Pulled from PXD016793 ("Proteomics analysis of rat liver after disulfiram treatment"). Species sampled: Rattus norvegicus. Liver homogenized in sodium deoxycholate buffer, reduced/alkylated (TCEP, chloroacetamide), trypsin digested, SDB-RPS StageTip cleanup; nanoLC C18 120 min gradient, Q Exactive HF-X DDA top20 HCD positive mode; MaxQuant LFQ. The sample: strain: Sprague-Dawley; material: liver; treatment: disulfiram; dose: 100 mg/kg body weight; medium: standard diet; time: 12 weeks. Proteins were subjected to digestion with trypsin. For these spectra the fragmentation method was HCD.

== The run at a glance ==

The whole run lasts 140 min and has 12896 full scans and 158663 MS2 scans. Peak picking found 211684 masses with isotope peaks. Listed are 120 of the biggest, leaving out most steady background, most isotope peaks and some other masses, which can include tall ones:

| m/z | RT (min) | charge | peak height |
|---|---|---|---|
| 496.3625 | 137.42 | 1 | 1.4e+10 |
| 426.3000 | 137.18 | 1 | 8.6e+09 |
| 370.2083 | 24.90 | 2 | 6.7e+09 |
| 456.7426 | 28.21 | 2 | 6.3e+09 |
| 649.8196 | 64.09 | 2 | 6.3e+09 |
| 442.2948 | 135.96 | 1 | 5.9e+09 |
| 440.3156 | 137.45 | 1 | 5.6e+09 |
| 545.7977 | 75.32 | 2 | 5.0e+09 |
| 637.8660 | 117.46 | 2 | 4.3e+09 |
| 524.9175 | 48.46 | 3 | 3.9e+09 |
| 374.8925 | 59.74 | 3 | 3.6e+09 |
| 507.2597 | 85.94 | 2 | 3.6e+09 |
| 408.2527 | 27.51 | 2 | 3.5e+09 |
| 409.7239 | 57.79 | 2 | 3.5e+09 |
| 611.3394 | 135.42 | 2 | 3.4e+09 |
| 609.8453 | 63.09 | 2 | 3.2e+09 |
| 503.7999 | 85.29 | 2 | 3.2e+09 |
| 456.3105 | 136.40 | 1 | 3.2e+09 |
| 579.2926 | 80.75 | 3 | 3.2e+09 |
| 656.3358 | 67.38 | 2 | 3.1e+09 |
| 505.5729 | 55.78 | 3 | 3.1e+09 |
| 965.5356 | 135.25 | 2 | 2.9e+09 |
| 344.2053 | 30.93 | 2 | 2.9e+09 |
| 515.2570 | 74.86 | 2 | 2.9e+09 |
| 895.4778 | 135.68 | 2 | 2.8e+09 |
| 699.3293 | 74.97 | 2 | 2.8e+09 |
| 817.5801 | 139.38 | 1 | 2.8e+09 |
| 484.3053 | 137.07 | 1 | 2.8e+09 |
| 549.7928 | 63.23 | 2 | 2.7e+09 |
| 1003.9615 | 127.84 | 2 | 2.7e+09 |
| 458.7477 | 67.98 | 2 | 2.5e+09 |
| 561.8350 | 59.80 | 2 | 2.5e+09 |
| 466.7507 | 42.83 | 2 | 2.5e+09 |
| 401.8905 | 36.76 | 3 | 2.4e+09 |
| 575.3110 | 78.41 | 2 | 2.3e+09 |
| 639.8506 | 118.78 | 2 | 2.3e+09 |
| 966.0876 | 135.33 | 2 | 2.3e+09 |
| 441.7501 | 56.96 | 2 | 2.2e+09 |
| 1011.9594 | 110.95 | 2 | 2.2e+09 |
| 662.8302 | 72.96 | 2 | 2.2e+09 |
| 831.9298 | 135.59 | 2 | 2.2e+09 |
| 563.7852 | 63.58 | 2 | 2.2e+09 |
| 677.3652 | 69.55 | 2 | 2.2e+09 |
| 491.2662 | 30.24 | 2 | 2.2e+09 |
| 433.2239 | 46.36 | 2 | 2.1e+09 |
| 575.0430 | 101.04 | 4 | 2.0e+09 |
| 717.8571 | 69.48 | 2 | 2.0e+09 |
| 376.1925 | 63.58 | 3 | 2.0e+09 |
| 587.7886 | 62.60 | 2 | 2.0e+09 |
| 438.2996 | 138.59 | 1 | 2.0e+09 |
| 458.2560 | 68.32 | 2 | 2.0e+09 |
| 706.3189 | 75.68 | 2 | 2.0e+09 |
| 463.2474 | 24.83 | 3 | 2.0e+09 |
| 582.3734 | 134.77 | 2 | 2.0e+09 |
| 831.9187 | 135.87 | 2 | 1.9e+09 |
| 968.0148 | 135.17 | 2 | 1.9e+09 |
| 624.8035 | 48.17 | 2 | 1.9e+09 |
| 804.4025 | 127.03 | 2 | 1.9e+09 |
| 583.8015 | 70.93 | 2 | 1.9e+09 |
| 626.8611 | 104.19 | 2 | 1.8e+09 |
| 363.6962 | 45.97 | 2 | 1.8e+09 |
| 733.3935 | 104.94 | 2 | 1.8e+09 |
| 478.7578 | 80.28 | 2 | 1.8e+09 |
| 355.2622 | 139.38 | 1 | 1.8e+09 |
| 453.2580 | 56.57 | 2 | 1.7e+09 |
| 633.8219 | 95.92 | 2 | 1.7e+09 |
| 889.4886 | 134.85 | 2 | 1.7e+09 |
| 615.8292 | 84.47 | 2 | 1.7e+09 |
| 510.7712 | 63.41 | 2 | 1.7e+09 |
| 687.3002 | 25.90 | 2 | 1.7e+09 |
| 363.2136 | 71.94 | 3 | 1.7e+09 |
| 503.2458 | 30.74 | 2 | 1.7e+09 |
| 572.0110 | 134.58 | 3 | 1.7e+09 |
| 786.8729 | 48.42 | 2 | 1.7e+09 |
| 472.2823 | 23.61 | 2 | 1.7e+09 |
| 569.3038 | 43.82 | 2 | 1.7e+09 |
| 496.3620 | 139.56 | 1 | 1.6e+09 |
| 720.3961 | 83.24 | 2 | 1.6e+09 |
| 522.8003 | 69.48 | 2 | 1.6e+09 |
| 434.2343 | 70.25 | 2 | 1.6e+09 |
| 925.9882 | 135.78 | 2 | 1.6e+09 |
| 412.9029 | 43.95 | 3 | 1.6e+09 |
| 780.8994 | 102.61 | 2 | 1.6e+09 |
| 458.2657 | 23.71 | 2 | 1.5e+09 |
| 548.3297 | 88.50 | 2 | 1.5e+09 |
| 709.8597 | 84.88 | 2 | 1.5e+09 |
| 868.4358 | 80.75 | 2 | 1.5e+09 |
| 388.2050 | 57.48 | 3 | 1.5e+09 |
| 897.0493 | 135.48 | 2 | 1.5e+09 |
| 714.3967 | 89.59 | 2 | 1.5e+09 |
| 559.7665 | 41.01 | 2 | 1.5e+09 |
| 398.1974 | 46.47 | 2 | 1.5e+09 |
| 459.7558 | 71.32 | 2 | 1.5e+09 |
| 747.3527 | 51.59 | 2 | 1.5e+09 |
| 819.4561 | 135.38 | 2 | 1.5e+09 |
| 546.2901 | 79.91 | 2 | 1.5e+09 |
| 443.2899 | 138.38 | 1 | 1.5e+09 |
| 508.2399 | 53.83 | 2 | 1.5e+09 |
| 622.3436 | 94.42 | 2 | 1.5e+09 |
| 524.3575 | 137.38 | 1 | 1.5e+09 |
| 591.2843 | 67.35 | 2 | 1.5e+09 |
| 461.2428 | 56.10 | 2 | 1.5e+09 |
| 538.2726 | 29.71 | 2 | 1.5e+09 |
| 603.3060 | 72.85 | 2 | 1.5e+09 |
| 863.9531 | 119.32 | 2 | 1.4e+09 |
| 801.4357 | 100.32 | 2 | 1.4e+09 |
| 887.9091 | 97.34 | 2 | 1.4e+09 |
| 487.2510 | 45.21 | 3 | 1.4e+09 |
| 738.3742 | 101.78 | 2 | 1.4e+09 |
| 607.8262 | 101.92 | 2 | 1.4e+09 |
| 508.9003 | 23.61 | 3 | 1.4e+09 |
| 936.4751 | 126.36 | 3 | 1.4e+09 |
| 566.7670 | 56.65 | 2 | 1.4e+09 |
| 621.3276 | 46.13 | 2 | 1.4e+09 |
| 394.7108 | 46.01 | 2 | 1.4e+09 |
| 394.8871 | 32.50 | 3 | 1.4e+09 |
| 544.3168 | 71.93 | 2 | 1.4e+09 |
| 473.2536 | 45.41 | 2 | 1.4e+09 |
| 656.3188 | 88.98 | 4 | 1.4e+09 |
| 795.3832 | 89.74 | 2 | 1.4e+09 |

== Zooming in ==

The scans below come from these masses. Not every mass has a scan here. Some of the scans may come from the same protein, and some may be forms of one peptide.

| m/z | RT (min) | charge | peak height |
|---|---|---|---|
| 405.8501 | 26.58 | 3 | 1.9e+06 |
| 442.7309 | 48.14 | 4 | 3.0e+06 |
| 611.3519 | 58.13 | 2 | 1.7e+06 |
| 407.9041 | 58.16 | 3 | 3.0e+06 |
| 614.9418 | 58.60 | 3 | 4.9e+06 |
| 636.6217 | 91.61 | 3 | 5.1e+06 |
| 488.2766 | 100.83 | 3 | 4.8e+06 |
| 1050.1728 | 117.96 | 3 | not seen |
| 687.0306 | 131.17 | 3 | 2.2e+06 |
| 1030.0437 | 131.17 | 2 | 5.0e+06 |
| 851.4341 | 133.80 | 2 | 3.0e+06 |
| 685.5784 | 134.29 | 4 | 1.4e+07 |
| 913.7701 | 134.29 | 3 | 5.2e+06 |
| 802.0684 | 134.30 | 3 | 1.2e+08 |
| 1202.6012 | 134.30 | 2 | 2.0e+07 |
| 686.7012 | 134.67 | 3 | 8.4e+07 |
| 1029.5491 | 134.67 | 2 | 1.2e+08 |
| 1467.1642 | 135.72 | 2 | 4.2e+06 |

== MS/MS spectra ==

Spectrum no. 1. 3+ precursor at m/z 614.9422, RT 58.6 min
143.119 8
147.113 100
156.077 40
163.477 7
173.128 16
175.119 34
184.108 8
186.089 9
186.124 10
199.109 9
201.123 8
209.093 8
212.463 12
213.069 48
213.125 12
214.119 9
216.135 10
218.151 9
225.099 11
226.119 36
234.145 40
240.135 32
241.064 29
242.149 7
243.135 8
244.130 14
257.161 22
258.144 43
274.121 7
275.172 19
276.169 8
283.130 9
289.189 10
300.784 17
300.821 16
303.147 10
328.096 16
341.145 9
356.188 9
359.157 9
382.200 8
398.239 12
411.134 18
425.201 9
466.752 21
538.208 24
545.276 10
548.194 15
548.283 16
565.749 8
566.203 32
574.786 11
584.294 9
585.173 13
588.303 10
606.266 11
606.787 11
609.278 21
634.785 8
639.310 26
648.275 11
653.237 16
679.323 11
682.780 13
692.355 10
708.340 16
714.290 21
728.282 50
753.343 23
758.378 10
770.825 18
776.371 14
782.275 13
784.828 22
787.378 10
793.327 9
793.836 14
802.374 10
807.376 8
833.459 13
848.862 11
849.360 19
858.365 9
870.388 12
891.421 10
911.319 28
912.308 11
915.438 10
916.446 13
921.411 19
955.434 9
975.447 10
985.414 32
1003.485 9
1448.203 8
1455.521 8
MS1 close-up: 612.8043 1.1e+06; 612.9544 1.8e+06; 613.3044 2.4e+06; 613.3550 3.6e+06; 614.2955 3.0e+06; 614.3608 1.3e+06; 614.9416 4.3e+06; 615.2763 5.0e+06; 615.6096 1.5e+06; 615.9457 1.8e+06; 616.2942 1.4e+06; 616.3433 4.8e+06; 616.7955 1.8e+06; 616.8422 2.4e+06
Peak assignments: y1+ (147.113), y2+ (275.172), y4+ (548.283), y7++ (466.752), y10++ (639.310), y12++ (758.378), b2+ (241.064), b3+ (328.096), b5+ (566.203), b6+ (653.237), b7+ (782.275), b8+ (911.319), b11++ (648.275), b12++ (728.282), b13++ (784.828), b14++ (848.862), y2-H2O+ (257.161), y2-NH3+ (258.144), y6-NH3+ (802.374), b4-H2O+ (411.134), b5-H2O+ (548.194), a2+ (213.069), a5+ (538.208), b14++ iso1 (849.360)
Likeliest peptide: C[Pyro-carbamidomethyl]PSTHSEELRDC[Carbamidomethyl]IQK, 75%

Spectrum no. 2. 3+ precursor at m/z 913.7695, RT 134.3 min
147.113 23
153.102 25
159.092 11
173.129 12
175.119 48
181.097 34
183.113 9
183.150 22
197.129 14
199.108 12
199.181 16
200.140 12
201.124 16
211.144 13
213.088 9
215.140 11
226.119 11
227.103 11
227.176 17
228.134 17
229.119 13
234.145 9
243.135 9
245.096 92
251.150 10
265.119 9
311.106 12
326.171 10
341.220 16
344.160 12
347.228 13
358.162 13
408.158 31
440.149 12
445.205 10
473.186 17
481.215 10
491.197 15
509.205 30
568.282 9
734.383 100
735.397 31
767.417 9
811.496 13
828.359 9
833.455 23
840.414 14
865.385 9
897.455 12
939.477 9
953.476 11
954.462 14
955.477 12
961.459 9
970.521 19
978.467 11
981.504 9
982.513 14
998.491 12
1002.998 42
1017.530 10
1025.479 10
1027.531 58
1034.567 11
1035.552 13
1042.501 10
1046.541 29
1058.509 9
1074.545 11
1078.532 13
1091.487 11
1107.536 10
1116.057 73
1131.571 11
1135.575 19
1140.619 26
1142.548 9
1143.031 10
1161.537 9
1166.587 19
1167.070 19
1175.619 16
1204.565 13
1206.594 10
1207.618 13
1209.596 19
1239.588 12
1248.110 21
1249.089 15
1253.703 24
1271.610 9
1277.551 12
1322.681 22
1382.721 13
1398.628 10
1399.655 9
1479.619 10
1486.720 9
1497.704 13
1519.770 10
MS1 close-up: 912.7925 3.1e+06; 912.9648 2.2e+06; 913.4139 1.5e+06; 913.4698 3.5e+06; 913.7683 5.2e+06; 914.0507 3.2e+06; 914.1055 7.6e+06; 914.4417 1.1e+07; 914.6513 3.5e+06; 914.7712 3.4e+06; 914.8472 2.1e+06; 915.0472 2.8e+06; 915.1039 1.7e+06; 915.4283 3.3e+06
Peak assignments: y1+ (175.119), y6+ (734.383), y7+ (833.455), y8+ (970.521), y9+ (1027.531), y10+ (1140.619), y11+ (1253.703), y12+ (1382.721), y14++ (840.414), y16++ (954.462), y17++ (1002.998), y19++ (1116.057), y20++ (1166.587), y21++ (1248.110), b2+ (245.096), b3+ (408.158), b4+ (509.205), y8-NH3+ (953.476), y18-H2O++ (1058.509), y19-NH3++ (1107.536), y21-NH3++ (1239.588), b2-CH4SO+ (181.097), b3-CH4SO+ (344.160), b4-H2O+ (491.197), a4+ (481.215), internal PL-CO (183.150), internal VP (197.129), internal TP (199.108), internal LL-CO (199.181), internal DI-CO (201.124), internal PL (211.144), internal PD (213.088), internal EL-CO (215.140), internal PE (227.103), internal LL (227.176), internal DI (229.119), internal EL (243.135), internal YT (265.119), internal M[Oxidation]Y (311.106), internal PDI (326.171)
Likeliest peptide: PM[Oxidation]YTPEPDIC[Carbamidomethyl]HELLGHVPLFSDR, 85%; alternatively P[Oxidation]MYTPEPDIC[Carbamidomethyl]HELLGHVPLFSDR, 10%

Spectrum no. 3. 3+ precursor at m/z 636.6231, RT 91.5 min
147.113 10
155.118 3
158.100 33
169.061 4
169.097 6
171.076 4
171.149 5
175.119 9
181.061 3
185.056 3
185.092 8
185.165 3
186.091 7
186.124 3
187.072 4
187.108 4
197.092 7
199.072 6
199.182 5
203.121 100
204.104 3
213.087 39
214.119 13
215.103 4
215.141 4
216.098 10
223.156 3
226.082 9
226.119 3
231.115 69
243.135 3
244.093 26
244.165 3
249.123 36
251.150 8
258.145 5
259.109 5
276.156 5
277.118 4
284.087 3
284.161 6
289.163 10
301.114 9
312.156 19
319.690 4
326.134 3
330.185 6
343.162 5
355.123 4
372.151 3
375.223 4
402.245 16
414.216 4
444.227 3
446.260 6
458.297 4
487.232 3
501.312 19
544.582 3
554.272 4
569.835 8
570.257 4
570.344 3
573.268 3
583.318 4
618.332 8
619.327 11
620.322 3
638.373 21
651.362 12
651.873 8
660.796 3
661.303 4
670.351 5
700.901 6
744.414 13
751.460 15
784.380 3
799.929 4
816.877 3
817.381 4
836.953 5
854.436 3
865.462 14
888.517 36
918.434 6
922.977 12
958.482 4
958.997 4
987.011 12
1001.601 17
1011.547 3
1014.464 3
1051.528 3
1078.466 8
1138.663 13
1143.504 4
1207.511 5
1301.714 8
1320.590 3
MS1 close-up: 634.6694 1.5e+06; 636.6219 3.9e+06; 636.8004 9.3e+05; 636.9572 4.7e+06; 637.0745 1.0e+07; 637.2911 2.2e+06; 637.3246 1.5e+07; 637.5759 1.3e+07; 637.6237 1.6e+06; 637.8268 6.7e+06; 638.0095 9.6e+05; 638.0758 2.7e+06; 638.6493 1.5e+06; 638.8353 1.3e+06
Peak assignments: y1+ (147.113), y2+ (276.156), y3+ (375.223), y4+ (446.260), y5+ (583.318), y6+ (670.351), y7+ (817.381), y8+ (918.434), y9+ (1078.466), y10+ (1207.511), y11+ (1320.590), y11++ (660.796), y14+++ (544.582), b2+ (277.118), y2-H2O+ (258.145), y8-CH4SO+ (854.436), y9-CH4SO+ (1014.464), y10-CH4SO+ (1143.504), b2-H2O+ (259.109), b5-H2O+ (570.257), a2+ (249.123), y11++ iso1 (661.303)
Likeliest peptide: EFPDVLEC[Carbamidomethyl]TM[Oxidation]SHAVEK, 90%
Probably mixed in: MVVNEGADGGQSVYHIHLHVLGGR [z=4] - y1+ (175.119), b2+ (231.115), y3+ (289.163), b3+ (330.185), y4+ (402.245), b4+ (444.227), y5+ (501.312), b5+ (573.268), y6+ (638.373), y7+ (751.460), y8+ (888.517), y9+ (1001.601), y10+ (1138.663), y11+ (1301.714)

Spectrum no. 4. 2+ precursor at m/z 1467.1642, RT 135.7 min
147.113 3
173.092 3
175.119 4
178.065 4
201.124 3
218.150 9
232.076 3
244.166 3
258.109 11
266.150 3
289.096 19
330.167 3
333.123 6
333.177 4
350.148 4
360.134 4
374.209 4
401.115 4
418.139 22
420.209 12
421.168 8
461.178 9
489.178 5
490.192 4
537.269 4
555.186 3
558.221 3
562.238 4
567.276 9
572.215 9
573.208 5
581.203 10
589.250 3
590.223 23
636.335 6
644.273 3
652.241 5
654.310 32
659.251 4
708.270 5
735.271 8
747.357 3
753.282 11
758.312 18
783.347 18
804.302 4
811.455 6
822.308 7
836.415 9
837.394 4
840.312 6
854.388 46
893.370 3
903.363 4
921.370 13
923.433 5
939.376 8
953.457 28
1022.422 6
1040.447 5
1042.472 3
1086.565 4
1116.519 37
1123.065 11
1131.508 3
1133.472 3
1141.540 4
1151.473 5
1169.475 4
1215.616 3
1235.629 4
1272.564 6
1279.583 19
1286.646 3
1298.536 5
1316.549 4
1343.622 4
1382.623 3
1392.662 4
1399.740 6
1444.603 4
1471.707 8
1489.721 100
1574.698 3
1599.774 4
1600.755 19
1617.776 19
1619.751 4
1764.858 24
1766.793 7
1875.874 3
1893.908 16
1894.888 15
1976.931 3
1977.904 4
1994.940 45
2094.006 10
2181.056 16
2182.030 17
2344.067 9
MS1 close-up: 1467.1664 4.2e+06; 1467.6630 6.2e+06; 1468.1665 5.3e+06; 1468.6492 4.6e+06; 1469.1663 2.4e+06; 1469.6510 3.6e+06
Peak assignments: y1+ (147.113), y2+ (218.150), y3+ (333.177), y4+ (420.209), y5+ (567.276), y6+ (654.310), y7+ (783.347), y8+ (854.388), y9+ (953.457), y10+ (1116.519), y11+ (1279.583), y12+ (1392.662), y13+ (1489.721), y14+ (1617.776), y15+ (1764.858), y17+ (1994.940), y18+ (2094.006), y19+ (2181.056), b2+ (173.092), b3+ (333.123), b4+ (461.178), b5+ (590.223), b6+ (753.282), b7+ (840.312), b10+ (1169.475), b11+ (1316.549), b12+ (1444.603), y2-NH3+ (201.124), y13-H2O+ (1471.707), y14-H2O+ (1599.774), y14-NH3+ (1600.755), y16-H2O+ (1875.874), y17-H2O+ (1976.931), y17-NH3+ (1977.904), b5-H2O+ (572.215), b6-H2O+ (735.271), b7-H2O+ (822.308), b8-H2O+ (921.370), b9-H2O+ (1022.422), b10-H2O+ (1151.473), b11-H2O+ (1298.536), internal AC[Carbamidomethyl] (232.076), internal QE (258.109), internal C[Carbamidomethyl]Q (289.096), internal VTE (330.167), internal AC[Carbamidomethyl]Q (360.134), internal PLY (374.209), internal C[Carbamidomethyl]QE (418.139), internal QEY (421.168), internal AC[Carbamidomethyl]QE (489.178), internal PLYY (537.269), internal C[Carbamidomethyl]QEY (581.203), internal PLYYV (636.335)
Likeliest peptide: TAC[Carbamidomethyl]QEYSVTEFQPLYYVAESFSDAK, 99%

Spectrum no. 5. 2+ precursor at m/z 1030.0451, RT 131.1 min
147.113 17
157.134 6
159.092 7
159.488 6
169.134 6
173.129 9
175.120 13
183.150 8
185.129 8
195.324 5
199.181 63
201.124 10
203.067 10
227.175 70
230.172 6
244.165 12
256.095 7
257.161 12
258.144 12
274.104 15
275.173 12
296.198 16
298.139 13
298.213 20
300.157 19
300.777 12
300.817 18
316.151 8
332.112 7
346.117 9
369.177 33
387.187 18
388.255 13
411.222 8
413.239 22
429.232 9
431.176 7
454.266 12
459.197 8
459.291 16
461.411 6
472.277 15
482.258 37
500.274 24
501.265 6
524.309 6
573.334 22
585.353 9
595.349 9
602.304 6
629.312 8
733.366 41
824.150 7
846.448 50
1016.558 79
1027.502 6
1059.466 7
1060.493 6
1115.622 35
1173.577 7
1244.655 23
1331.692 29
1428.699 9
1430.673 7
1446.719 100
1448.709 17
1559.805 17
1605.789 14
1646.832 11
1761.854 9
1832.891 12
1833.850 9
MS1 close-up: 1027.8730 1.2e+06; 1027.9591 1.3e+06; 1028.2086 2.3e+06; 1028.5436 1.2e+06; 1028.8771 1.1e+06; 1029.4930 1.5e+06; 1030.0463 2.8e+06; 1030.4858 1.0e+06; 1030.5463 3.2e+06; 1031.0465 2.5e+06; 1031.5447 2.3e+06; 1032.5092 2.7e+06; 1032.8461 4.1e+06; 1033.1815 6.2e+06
Peak assignments: y1+ (147.113), y2+ (275.173), y3+ (388.255), y4+ (459.291), y5+ (573.334), y6+ (733.366), y7+ (846.448), y9+ (1016.558), y10+ (1115.622), y11+ (1244.655), y12+ (1331.692), y13+ (1446.719), y14+ (1559.805), y15+ (1646.832), y16+ (1761.854), y17+ (1832.891), b2+ (227.175), b3+ (298.213), b4+ (413.239), b5+ (500.274), y2-H2O+ (257.161), y2-NH3+ (258.144), y13-H2O+ (1428.699), b5-H2O+ (482.258), b6-H2O+ (595.349), a2+ (199.181), a5+ (472.277), internal LA-CO (157.134), internal SI-CO (173.129), internal LA (185.129), internal SI (201.124), internal DS (203.067), internal ADS (274.104), internal DSI-H2O (298.139), internal LAD (300.157), internal DSI (316.151), internal C[Carbamidomethyl]NA (346.117), internal LADS (387.187), internal DSIN[Deamidated] (431.176)
Likeliest peptide: ILADSIN[Deamidated]SEVGILC[Carbamidomethyl]NALQK, 99%

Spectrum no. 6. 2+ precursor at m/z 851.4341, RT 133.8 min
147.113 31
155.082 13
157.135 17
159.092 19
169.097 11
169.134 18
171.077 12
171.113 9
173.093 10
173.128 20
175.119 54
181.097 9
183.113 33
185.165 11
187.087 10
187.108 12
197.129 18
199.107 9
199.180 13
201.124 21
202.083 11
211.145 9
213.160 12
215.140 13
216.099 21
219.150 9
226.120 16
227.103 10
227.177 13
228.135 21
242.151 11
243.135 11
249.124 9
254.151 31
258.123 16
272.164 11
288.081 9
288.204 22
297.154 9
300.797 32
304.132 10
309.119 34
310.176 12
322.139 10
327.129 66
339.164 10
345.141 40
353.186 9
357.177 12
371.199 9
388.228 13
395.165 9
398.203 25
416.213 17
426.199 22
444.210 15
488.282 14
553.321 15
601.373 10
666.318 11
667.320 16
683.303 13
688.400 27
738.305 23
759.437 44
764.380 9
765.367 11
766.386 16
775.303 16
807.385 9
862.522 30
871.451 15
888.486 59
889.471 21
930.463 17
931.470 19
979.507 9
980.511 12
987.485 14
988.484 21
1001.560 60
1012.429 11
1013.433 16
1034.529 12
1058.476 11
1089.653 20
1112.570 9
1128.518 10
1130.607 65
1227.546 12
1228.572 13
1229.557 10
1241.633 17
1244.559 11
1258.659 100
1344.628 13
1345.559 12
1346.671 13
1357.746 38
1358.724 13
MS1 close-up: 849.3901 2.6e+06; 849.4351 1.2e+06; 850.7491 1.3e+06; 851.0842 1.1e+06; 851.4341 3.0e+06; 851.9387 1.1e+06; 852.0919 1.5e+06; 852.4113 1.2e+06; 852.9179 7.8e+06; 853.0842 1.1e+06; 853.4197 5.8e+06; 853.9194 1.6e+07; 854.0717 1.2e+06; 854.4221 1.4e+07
Peak assignments: y1+ (175.119), y2+ (288.204), y4+ (488.282), y5+ (601.373), y6+ (688.400), y7+ (759.437), y8+ (888.486), y9+ (1001.560), y10+ (1130.607), y11+ (1258.659), y12+ (1357.746), b3+ (345.141), b4+ (444.210), y8-NH3+ (871.451), y11-NH3+ (1241.633), b3-H2O+ (327.129), b4-H2O+ (426.199), b6-H2O+ (683.303), a4+ (416.213), internal VQE-H2O (339.164), internal VQE (357.177)
Likeliest peptide: ESQVQELEASLAELR, 99%

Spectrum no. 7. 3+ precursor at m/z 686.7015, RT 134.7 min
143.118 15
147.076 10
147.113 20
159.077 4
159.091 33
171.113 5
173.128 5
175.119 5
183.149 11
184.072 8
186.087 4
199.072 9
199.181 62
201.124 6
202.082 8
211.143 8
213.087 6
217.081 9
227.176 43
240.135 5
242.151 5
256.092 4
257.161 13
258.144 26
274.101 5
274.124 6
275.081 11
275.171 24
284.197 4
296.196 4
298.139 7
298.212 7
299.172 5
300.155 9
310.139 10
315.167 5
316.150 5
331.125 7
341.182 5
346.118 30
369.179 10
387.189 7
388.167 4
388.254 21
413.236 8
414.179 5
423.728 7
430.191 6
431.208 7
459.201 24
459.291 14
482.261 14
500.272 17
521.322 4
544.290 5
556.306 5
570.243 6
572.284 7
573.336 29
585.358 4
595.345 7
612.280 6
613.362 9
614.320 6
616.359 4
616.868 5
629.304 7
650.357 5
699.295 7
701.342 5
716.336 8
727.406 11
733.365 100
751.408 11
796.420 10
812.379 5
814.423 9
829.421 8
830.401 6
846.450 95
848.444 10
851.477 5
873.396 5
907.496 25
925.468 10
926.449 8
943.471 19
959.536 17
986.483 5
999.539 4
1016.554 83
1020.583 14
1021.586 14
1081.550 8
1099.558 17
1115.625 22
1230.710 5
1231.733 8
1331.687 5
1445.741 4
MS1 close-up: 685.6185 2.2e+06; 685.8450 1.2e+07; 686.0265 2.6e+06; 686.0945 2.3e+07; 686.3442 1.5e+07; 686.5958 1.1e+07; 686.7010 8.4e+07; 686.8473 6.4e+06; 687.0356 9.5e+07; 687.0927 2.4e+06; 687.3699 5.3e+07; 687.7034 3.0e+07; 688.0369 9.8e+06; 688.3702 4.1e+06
Compared with scan 5, this peptide measures about 0.99 Da lighter. Recurring here: that scan's y3+, y4+, y5+, y6+, y7+, y9+, y10+ and y12+. Shifted by that mass: scan 5's y13+ to 1445.741.
Peak assignments: y1+ (147.113), y2+ (275.171), y3+ (388.254), y4+ (459.291), y5+ (573.336), y6+ (733.365), y7+ (846.450), y7++ (423.728), y8+ (959.536), y9+ (1016.554), y10+ (1115.625), y12+ (1331.687), y13+ (1445.741), b2+ (227.176), b3+ (298.212), b4+ (413.236), b5+ (500.272), b6+ (613.362), b7+ (727.406), b8+ (814.423), b9+ (943.471), b11+ (1099.558), y2-H2O+ (257.161), y2-NH3+ (258.144), y5-NH3+ (556.306), y6-NH3+ (716.336), y7-NH3+ (829.421), y9-NH3+ (999.539), y11-NH3++ (614.320), b5-H2O+ (482.261), b6-H2O+ (595.345), b8-H2O+ (796.420), b9-H2O+ (925.468), b9-NH3+ (926.449), b11-H2O+ (1081.550), a2+ (199.181), a6+ (585.358), internal GI-CO (143.118), internal GI (171.113), internal SI-CO (173.128), internal NS-H2O (184.072), internal NA (186.087), internal SE-H2O (199.072), internal SI (201.124), internal NS (202.082), internal SE (217.081), internal LQ (242.151), internal ADS-H2O (256.092), internal ADS (274.101), internal LC[Carbamidomethyl] (274.124), internal C[Carbamidomethyl]N (275.081), internal GIL (284.197), internal DSI-H2O (298.139), internal NAL (299.172), internal LAD (300.155), internal SIN (315.167), internal DSI (316.150), internal NSE (331.125), internal C[Carbamidomethyl]NA (346.118), internal LADS (387.189), internal LC[Carbamidomethyl]N (388.167), internal DSIN (430.191), internal LC[Carbamidomethyl]NA (459.201)
Likeliest peptide: ILADSINSEVGILC[Carbamidomethyl]NALQK, 99%

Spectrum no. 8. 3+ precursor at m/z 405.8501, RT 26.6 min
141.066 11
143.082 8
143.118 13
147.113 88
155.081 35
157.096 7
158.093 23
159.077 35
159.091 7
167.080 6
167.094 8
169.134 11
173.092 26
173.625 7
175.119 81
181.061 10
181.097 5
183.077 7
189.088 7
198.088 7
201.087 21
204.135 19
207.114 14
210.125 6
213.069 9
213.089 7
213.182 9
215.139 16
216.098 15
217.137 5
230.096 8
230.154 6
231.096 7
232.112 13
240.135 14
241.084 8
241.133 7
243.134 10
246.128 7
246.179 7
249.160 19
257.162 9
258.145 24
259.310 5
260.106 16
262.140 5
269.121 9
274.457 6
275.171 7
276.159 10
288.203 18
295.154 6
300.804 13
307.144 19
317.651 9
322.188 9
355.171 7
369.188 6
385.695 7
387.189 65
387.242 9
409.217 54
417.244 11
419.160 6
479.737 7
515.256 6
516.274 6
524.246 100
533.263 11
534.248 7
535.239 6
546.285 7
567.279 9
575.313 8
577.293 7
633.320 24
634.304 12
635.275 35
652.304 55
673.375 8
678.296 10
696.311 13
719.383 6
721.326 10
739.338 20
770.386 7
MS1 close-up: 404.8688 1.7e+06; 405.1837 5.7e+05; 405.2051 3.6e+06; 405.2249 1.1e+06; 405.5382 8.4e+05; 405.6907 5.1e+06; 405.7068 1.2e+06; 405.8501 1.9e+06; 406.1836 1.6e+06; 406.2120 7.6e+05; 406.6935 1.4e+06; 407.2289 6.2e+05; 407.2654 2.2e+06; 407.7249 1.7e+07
Peak assignments: y1+ (175.119), y2+ (288.203), y3+ (417.244), y4+ (546.285), y5+ (633.320), y6+ (770.386), y6++ (385.695), y8++ (479.737), y1-NH3+ (158.093), a2+ (230.096)
Likeliest peptide: C[Carbamidomethyl]PSTHSEELR, 90%

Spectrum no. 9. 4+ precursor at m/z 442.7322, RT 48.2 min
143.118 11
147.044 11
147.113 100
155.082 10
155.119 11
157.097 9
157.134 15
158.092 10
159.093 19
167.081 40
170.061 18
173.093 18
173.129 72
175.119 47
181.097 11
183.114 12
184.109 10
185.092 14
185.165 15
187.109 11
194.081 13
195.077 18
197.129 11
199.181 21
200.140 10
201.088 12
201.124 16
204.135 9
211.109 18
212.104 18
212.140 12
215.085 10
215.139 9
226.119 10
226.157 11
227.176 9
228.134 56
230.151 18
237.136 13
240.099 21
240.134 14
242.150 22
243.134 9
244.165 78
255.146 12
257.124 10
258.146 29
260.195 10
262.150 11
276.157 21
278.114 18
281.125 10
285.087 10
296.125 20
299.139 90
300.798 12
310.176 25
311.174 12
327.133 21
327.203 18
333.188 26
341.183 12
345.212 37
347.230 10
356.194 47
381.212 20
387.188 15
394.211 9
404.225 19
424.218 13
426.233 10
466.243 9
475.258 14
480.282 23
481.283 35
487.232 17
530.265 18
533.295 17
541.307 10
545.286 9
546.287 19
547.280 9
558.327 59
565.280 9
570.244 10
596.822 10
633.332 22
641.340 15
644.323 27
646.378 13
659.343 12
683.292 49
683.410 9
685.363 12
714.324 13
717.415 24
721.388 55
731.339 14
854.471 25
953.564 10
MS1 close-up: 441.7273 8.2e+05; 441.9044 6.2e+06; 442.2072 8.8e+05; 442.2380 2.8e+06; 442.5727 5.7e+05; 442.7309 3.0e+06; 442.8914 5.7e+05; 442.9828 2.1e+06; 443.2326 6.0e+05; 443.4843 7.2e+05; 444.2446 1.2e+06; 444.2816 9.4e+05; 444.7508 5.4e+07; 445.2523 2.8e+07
Peak assignments: y1+ (147.113), y2+ (276.157), y4+ (533.295), y5+ (646.378), y6+ (717.415), y7+ (854.471), y9++ (541.307), y10+++ (404.225), y11++ (641.340), b2+ (228.134), b3+ (356.194), b4+ (487.232), y2-H2O+ (258.146), y3-H2O+ (387.188), y10-H2O++ (596.822), b2-NH3+ (211.109), a2+ (200.140)
Likeliest peptide: VQQMAEQVHALKEEK, 99%

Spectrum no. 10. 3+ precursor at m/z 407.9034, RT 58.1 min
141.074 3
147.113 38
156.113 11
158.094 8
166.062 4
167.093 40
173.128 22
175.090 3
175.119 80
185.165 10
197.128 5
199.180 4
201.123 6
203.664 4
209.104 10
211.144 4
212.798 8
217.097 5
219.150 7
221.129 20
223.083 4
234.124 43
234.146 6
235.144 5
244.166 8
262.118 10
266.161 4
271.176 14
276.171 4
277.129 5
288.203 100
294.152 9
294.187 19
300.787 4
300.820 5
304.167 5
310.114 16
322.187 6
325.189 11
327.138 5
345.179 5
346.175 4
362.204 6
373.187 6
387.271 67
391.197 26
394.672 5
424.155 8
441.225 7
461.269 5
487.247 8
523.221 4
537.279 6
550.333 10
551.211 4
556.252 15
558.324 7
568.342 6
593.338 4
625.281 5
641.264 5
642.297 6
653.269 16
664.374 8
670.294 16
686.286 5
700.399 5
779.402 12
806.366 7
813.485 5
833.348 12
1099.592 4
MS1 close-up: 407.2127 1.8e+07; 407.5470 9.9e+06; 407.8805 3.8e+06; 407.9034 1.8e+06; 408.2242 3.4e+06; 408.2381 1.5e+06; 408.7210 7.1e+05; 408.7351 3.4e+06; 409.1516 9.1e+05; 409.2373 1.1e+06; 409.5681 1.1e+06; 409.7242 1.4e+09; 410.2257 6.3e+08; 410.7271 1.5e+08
Peak assignments: y1+ (147.113), y2+ (234.146), y3+ (362.204), y4+ (461.269), y5+ (558.324), y7+ (700.399), y8+ (813.485), b2+ (201.123), b6+ (593.338), b7+ (664.374), y3-NH3+ (345.179), a2+ (173.128), a3+ (244.166)
Likeliest peptide: SLAHLAAPVQSK, 90%

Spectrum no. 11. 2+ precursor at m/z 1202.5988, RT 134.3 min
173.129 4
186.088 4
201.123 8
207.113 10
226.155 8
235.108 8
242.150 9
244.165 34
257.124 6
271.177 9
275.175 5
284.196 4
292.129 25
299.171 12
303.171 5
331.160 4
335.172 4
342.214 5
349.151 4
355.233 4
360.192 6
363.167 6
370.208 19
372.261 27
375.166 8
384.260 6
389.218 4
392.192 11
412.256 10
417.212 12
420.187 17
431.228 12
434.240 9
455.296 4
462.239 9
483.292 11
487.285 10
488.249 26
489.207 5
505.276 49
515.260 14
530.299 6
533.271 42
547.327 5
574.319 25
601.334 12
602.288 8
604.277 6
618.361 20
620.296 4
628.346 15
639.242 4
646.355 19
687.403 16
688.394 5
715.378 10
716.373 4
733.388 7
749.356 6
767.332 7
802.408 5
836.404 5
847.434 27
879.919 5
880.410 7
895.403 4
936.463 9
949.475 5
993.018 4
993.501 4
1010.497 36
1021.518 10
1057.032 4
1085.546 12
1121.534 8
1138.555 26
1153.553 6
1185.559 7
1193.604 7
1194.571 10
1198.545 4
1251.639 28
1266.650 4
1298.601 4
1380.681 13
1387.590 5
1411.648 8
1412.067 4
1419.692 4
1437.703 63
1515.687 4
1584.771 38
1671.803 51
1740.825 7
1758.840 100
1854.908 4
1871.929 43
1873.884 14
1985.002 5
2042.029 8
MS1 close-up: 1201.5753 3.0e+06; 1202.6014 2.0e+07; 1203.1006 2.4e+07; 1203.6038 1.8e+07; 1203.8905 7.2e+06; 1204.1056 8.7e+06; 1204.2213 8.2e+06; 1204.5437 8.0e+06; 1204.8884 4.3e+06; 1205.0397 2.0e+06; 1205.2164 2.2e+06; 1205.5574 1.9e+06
Peak assignments: y2+ (244.165), y3+ (372.261), y4+ (487.285), y5+ (574.319), y6+ (687.403), y7+ (847.434), y8+ (1010.497), y9+ (1138.555), y10+ (1251.639), y11+ (1380.681), y12+ (1437.703), y13+ (1584.771), y14+ (1671.803), y14++ (836.404), y15+ (1758.840), y15++ (879.919), y16+ (1871.929), y16++ (936.463), y17+ (1985.002), y18+ (2042.029), y18++ (1021.518), y19++ (1057.032), y20++ (1085.546), b2+ (235.108), b3+ (292.129), b4+ (363.167), b5+ (420.187), b6+ (533.271), b7+ (646.355), b8+ (733.388), b12+ (1153.553), y2-H2O+ (226.155), y3-NH3+ (355.233), y9-NH3+ (1121.534), y12-H2O+ (1419.692), y15-H2O+ (1740.825), y16-NH3+ (1854.908), b6-H2O+ (515.260), b7-H2O+ (628.346), b8-H2O+ (715.378), b9-H2O+ (802.408), b10-H2O+ (949.475), a2+ (207.113), a4+ (335.172), a5+ (392.192), a6+ (505.276), a7+ (618.361), internal LS-CO (173.129), internal GAG (186.088), internal LS (201.123), internal LQ (242.150), internal GLL (284.196), internal GAGL (299.171), internal SDK (331.160), internal YGAG (349.151)
Likeliest peptide: AYGAGLLSSFGELQYC[Carbamidomethyl]LSDKPK, 99%

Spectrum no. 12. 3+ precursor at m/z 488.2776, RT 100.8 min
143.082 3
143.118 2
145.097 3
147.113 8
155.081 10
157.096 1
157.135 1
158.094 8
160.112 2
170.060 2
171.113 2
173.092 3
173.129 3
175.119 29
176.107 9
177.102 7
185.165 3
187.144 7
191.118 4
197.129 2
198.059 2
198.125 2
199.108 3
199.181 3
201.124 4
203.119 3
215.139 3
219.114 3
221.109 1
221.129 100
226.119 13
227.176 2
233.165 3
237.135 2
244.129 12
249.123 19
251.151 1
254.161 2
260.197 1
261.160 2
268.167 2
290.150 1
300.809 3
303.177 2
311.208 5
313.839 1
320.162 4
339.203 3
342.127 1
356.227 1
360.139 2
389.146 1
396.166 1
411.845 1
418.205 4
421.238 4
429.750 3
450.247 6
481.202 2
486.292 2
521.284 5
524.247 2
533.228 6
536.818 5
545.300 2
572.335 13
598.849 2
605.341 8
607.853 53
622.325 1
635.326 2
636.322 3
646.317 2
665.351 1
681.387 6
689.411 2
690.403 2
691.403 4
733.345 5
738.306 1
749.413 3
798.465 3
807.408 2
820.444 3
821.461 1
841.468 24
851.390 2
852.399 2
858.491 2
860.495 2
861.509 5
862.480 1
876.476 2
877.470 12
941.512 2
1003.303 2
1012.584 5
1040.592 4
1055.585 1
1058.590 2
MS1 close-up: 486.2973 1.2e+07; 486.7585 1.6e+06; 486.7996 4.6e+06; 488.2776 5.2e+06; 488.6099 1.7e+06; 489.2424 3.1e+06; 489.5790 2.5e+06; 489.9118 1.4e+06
Peak assignments: y1+ (175.119), y5++ (303.177), y8++ (486.292), y9++ (536.818), y10++ (572.335), y11++ (607.853), y12++ (681.387), b2+ (249.123), b3+ (320.162), b6+ (605.341), b8+ (858.491), b8++ (429.750), y1-NH3+ (158.094), y9-NH3+ (1055.585), y11-H2O++ (598.849), b8-NH3+ (841.468), b8-NH3++ (421.238), a2+ (221.129), internal AA (143.082), internal AT-CO (145.097), internal AT-H2O (155.081), internal AT (173.092), internal TI-CO (187.144), internal FA-CO (191.118), internal TI-H2O (197.129), internal TI (215.139), internal FA (219.114), internal AAT-H2O (226.119), internal AAT (244.129), internal PR (254.161), internal FAA (290.150)
Likeliest peptide: TFAATIPRPFSVR, 99%
Probably mixed in: FLTEELSLDQDR [z=3] - b2+ (261.160), y3+ (418.205), y4+ (533.228), y5+ (646.317), y6+ (733.345)

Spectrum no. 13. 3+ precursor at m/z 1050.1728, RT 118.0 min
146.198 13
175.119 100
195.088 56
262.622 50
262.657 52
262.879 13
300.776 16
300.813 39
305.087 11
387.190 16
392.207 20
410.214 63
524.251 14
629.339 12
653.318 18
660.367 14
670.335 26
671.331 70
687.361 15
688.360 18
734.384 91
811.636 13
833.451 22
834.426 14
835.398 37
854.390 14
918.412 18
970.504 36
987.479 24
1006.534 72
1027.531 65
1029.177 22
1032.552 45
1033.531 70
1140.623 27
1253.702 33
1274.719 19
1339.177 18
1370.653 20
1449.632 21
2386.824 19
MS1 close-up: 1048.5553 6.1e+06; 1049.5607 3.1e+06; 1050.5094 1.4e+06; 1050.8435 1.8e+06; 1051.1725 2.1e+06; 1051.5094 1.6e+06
Relative to scan 2, the neutral mass is about 409.21 Da heavier. Recurring here: that scan's y1+, y6+, y7+, y8+, y9+, y10+ and y11+. Moved by the same mass: scan 2's b4+ to 918.412 (b8+ here).
Peak assignments: y1+ (175.119), y4+ (524.251), y4++ (262.622), y6+ (734.384), y7+ (833.451), y8+ (970.504), y9+ (1027.531), y10+ (1140.623), y11+ (1253.702), b2+ (195.088), b4+ (410.214), b8+ (918.412), b4-H2O+ (392.207)
Likeliest peptide: HGSKPM[Oxidation]YTPEPDIC[Carbamidomethyl]HELLGHVPLFSDR, 90%

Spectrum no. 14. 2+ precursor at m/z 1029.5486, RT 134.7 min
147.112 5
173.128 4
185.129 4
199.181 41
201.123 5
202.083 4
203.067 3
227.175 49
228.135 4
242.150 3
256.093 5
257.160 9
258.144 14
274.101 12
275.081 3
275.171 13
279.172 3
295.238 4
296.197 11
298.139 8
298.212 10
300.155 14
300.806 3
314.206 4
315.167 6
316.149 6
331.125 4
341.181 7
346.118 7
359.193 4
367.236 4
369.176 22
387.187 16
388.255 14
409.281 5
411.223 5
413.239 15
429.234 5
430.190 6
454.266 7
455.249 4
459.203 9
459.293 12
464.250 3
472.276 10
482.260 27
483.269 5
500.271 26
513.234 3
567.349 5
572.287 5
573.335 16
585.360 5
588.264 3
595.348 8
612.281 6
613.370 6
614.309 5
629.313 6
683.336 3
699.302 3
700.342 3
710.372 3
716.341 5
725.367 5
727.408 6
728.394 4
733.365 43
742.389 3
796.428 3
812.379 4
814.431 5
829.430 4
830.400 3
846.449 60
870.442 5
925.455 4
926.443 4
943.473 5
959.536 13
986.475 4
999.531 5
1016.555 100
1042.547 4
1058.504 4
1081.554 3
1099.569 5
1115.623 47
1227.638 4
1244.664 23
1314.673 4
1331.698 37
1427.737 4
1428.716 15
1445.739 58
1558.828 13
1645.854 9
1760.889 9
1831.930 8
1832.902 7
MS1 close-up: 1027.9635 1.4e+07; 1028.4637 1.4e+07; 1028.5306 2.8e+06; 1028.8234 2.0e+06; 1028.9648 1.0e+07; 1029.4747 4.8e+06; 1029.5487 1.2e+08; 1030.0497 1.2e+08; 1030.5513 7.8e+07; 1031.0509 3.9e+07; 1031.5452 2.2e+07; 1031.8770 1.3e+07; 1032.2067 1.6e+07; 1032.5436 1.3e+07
The same neutral mass as scan 7, in a different charge state and at about the same time. Shared peaks include scan 7's y5+, y6+, y7+, y8+, y9+, y10+, y12+ and y13+.
Peak assignments: y1+ (147.112), y2+ (275.171), y3+ (388.255), y4+ (459.293), y5+ (573.335), y6+ (733.365), y7+ (846.449), y8+ (959.536), y9+ (1016.555), y10+ (1115.623), y11+ (1244.664), y12+ (1331.698), y13+ (1445.739), y14+ (1558.828), y15+ (1645.854), y16+ (1760.889), y17+ (1831.930), b2+ (227.175), b3+ (298.212), b4+ (413.239), b5+ (500.271), b8+ (814.431), b9+ (943.473), b10+ (1042.547), b11+ (1099.569), y2-H2O+ (257.160), y2-NH3+ (258.144), y6-NH3+ (716.341), y7-NH3+ (829.430), y9-NH3+ (999.531), y11-NH3+ (1227.638), y12-NH3+ (1314.673), y13-H2O+ (1427.737), y13-NH3+ (1428.716), b5-H2O+ (482.260), b6-H2O+ (595.348), b7-NH3+ (710.372), b8-H2O+ (796.428), b9-H2O+ (925.455), b9-NH3+ (926.443), b11-H2O+ (1081.554), a2+ (199.181), a5+ (472.276), internal SI-CO (173.128), internal LA (185.129), internal SI (201.123), internal NS (202.083), internal DS (203.067), internal IN (228.135), internal LQ (242.150), internal ADS-H2O (256.093), internal ADS (274.101), internal C[Carbamidomethyl]N (275.081), internal DSI-H2O (298.139), internal LAD (300.155), internal SIN (315.167), internal DSI (316.149), internal NSE (331.125), internal C[Carbamidomethyl]NA (346.118), internal LADS (387.187), internal DSIN (430.190), internal LC[Carbamidomethyl]NA (459.203)
Likeliest peptide: ILADSINSEVGILC[Carbamidomethyl]NALQK, 99%

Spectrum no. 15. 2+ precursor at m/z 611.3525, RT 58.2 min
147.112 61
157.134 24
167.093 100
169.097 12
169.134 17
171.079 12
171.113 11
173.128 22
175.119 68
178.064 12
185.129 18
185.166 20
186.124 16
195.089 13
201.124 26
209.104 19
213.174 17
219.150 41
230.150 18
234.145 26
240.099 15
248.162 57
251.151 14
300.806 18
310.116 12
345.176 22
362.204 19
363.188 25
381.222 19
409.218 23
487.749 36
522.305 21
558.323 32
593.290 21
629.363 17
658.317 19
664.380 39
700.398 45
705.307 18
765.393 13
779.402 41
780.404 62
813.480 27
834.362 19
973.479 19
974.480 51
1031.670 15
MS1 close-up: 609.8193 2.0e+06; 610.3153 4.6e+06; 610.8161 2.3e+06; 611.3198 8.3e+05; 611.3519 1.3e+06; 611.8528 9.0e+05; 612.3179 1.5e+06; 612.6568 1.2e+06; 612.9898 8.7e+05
Same neutral mass as scan 10, at another charge and at about the same time. Recurring here: that scan's b2+, b7+, y1+, y2+, y3+, y5+, y7+ and y8+.
Peak assignments: y1+ (147.112), y2+ (234.145), y3+ (362.204), y5+ (558.323), y6+ (629.363), y7+ (700.398), y8+ (813.480), b2+ (201.124), b4+ (409.218), b5+ (522.305), b7+ (664.380), b8++ (381.222), y3-NH3+ (345.176), a2+ (173.128)
Likeliest peptide: SLAHLAAPVQSK, 99%

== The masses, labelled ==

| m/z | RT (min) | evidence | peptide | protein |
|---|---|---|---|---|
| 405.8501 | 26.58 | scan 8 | C[Carbamidomethyl]PSTHSEELR | Gclm |
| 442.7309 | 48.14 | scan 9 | VQQMAEQVHALKEEK | Golga2 |
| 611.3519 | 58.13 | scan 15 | SLAHLAAPVQSK | Golga2 |
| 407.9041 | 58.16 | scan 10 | SLAHLAAPVQSK | Golga2 |
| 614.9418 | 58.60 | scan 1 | C[Pyro-carbamidomethyl]PSTHSEELRDC[Carbamidomethyl]IQK (uncertain) | Gclm, if the peptide is right |
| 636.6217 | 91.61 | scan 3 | EFPDVLEC[Carbamidomethyl]TM[Oxidation]SHAVEK | Gclm |
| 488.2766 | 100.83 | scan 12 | TFAATIPRPFSVR | Pah |
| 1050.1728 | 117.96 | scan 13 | HGSKPM[Oxidation]YTPEPDIC[Carbamidomethyl]HELLGHVPLFSDR | Pah |
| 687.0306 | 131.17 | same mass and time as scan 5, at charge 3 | ILADSIN[Deamidated]SEVGILC[Carbamidomethyl]NALQK | Pah |
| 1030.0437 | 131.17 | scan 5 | ILADSIN[Deamidated]SEVGILC[Carbamidomethyl]NALQK | Pah |
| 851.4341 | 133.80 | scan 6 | ESQVQELEASLAELR | Golga2 |
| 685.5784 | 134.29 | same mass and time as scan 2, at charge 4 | PM[Oxidation]YTPEPDIC[Carbamidomethyl]HELLGHVPLFSDR (site uncertain) | Pah |
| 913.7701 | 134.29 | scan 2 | PM[Oxidation]YTPEPDIC[Carbamidomethyl]HELLGHVPLFSDR (site uncertain) | Pah |
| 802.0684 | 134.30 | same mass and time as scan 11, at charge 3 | AYGAGLLSSFGELQYC[Carbamidomethyl]LSDKPK | Pah |
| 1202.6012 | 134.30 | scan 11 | AYGAGLLSSFGELQYC[Carbamidomethyl]LSDKPK | Pah |
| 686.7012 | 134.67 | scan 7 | ILADSINSEVGILC[Carbamidomethyl]NALQK | Pah |
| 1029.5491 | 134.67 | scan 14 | ILADSINSEVGILC[Carbamidomethyl]NALQK | Pah |
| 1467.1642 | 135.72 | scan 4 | TAC[Carbamidomethyl]QEYSVTEFQPLYYVAESFSDAK | Pah |

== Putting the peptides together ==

- Scans 2, 4, 5, 7, 11, 12, 13 and 14: 6 peptides of Phenylalanine-4-hydroxylase (Pah, P04176). These scans cover residues 271-297, 342-363, 372-396, 401-413 and 432-450 of its 453 residues.
- Scans 3 and 8: 2 peptides of Glutamate--cysteine ligase regulatory subunit (Gclm, P48508). These scans cover residues 35-44 and 65-80 of its 274 residues. Scan 1 may belong here too.
- Scans 6, 9, 10 and 15: 3 peptides of Golgin subfamily A member 2 (Golga2, Q62839). These scans cover residues 411-425, 429-443 and 763-774 of its 998 residues.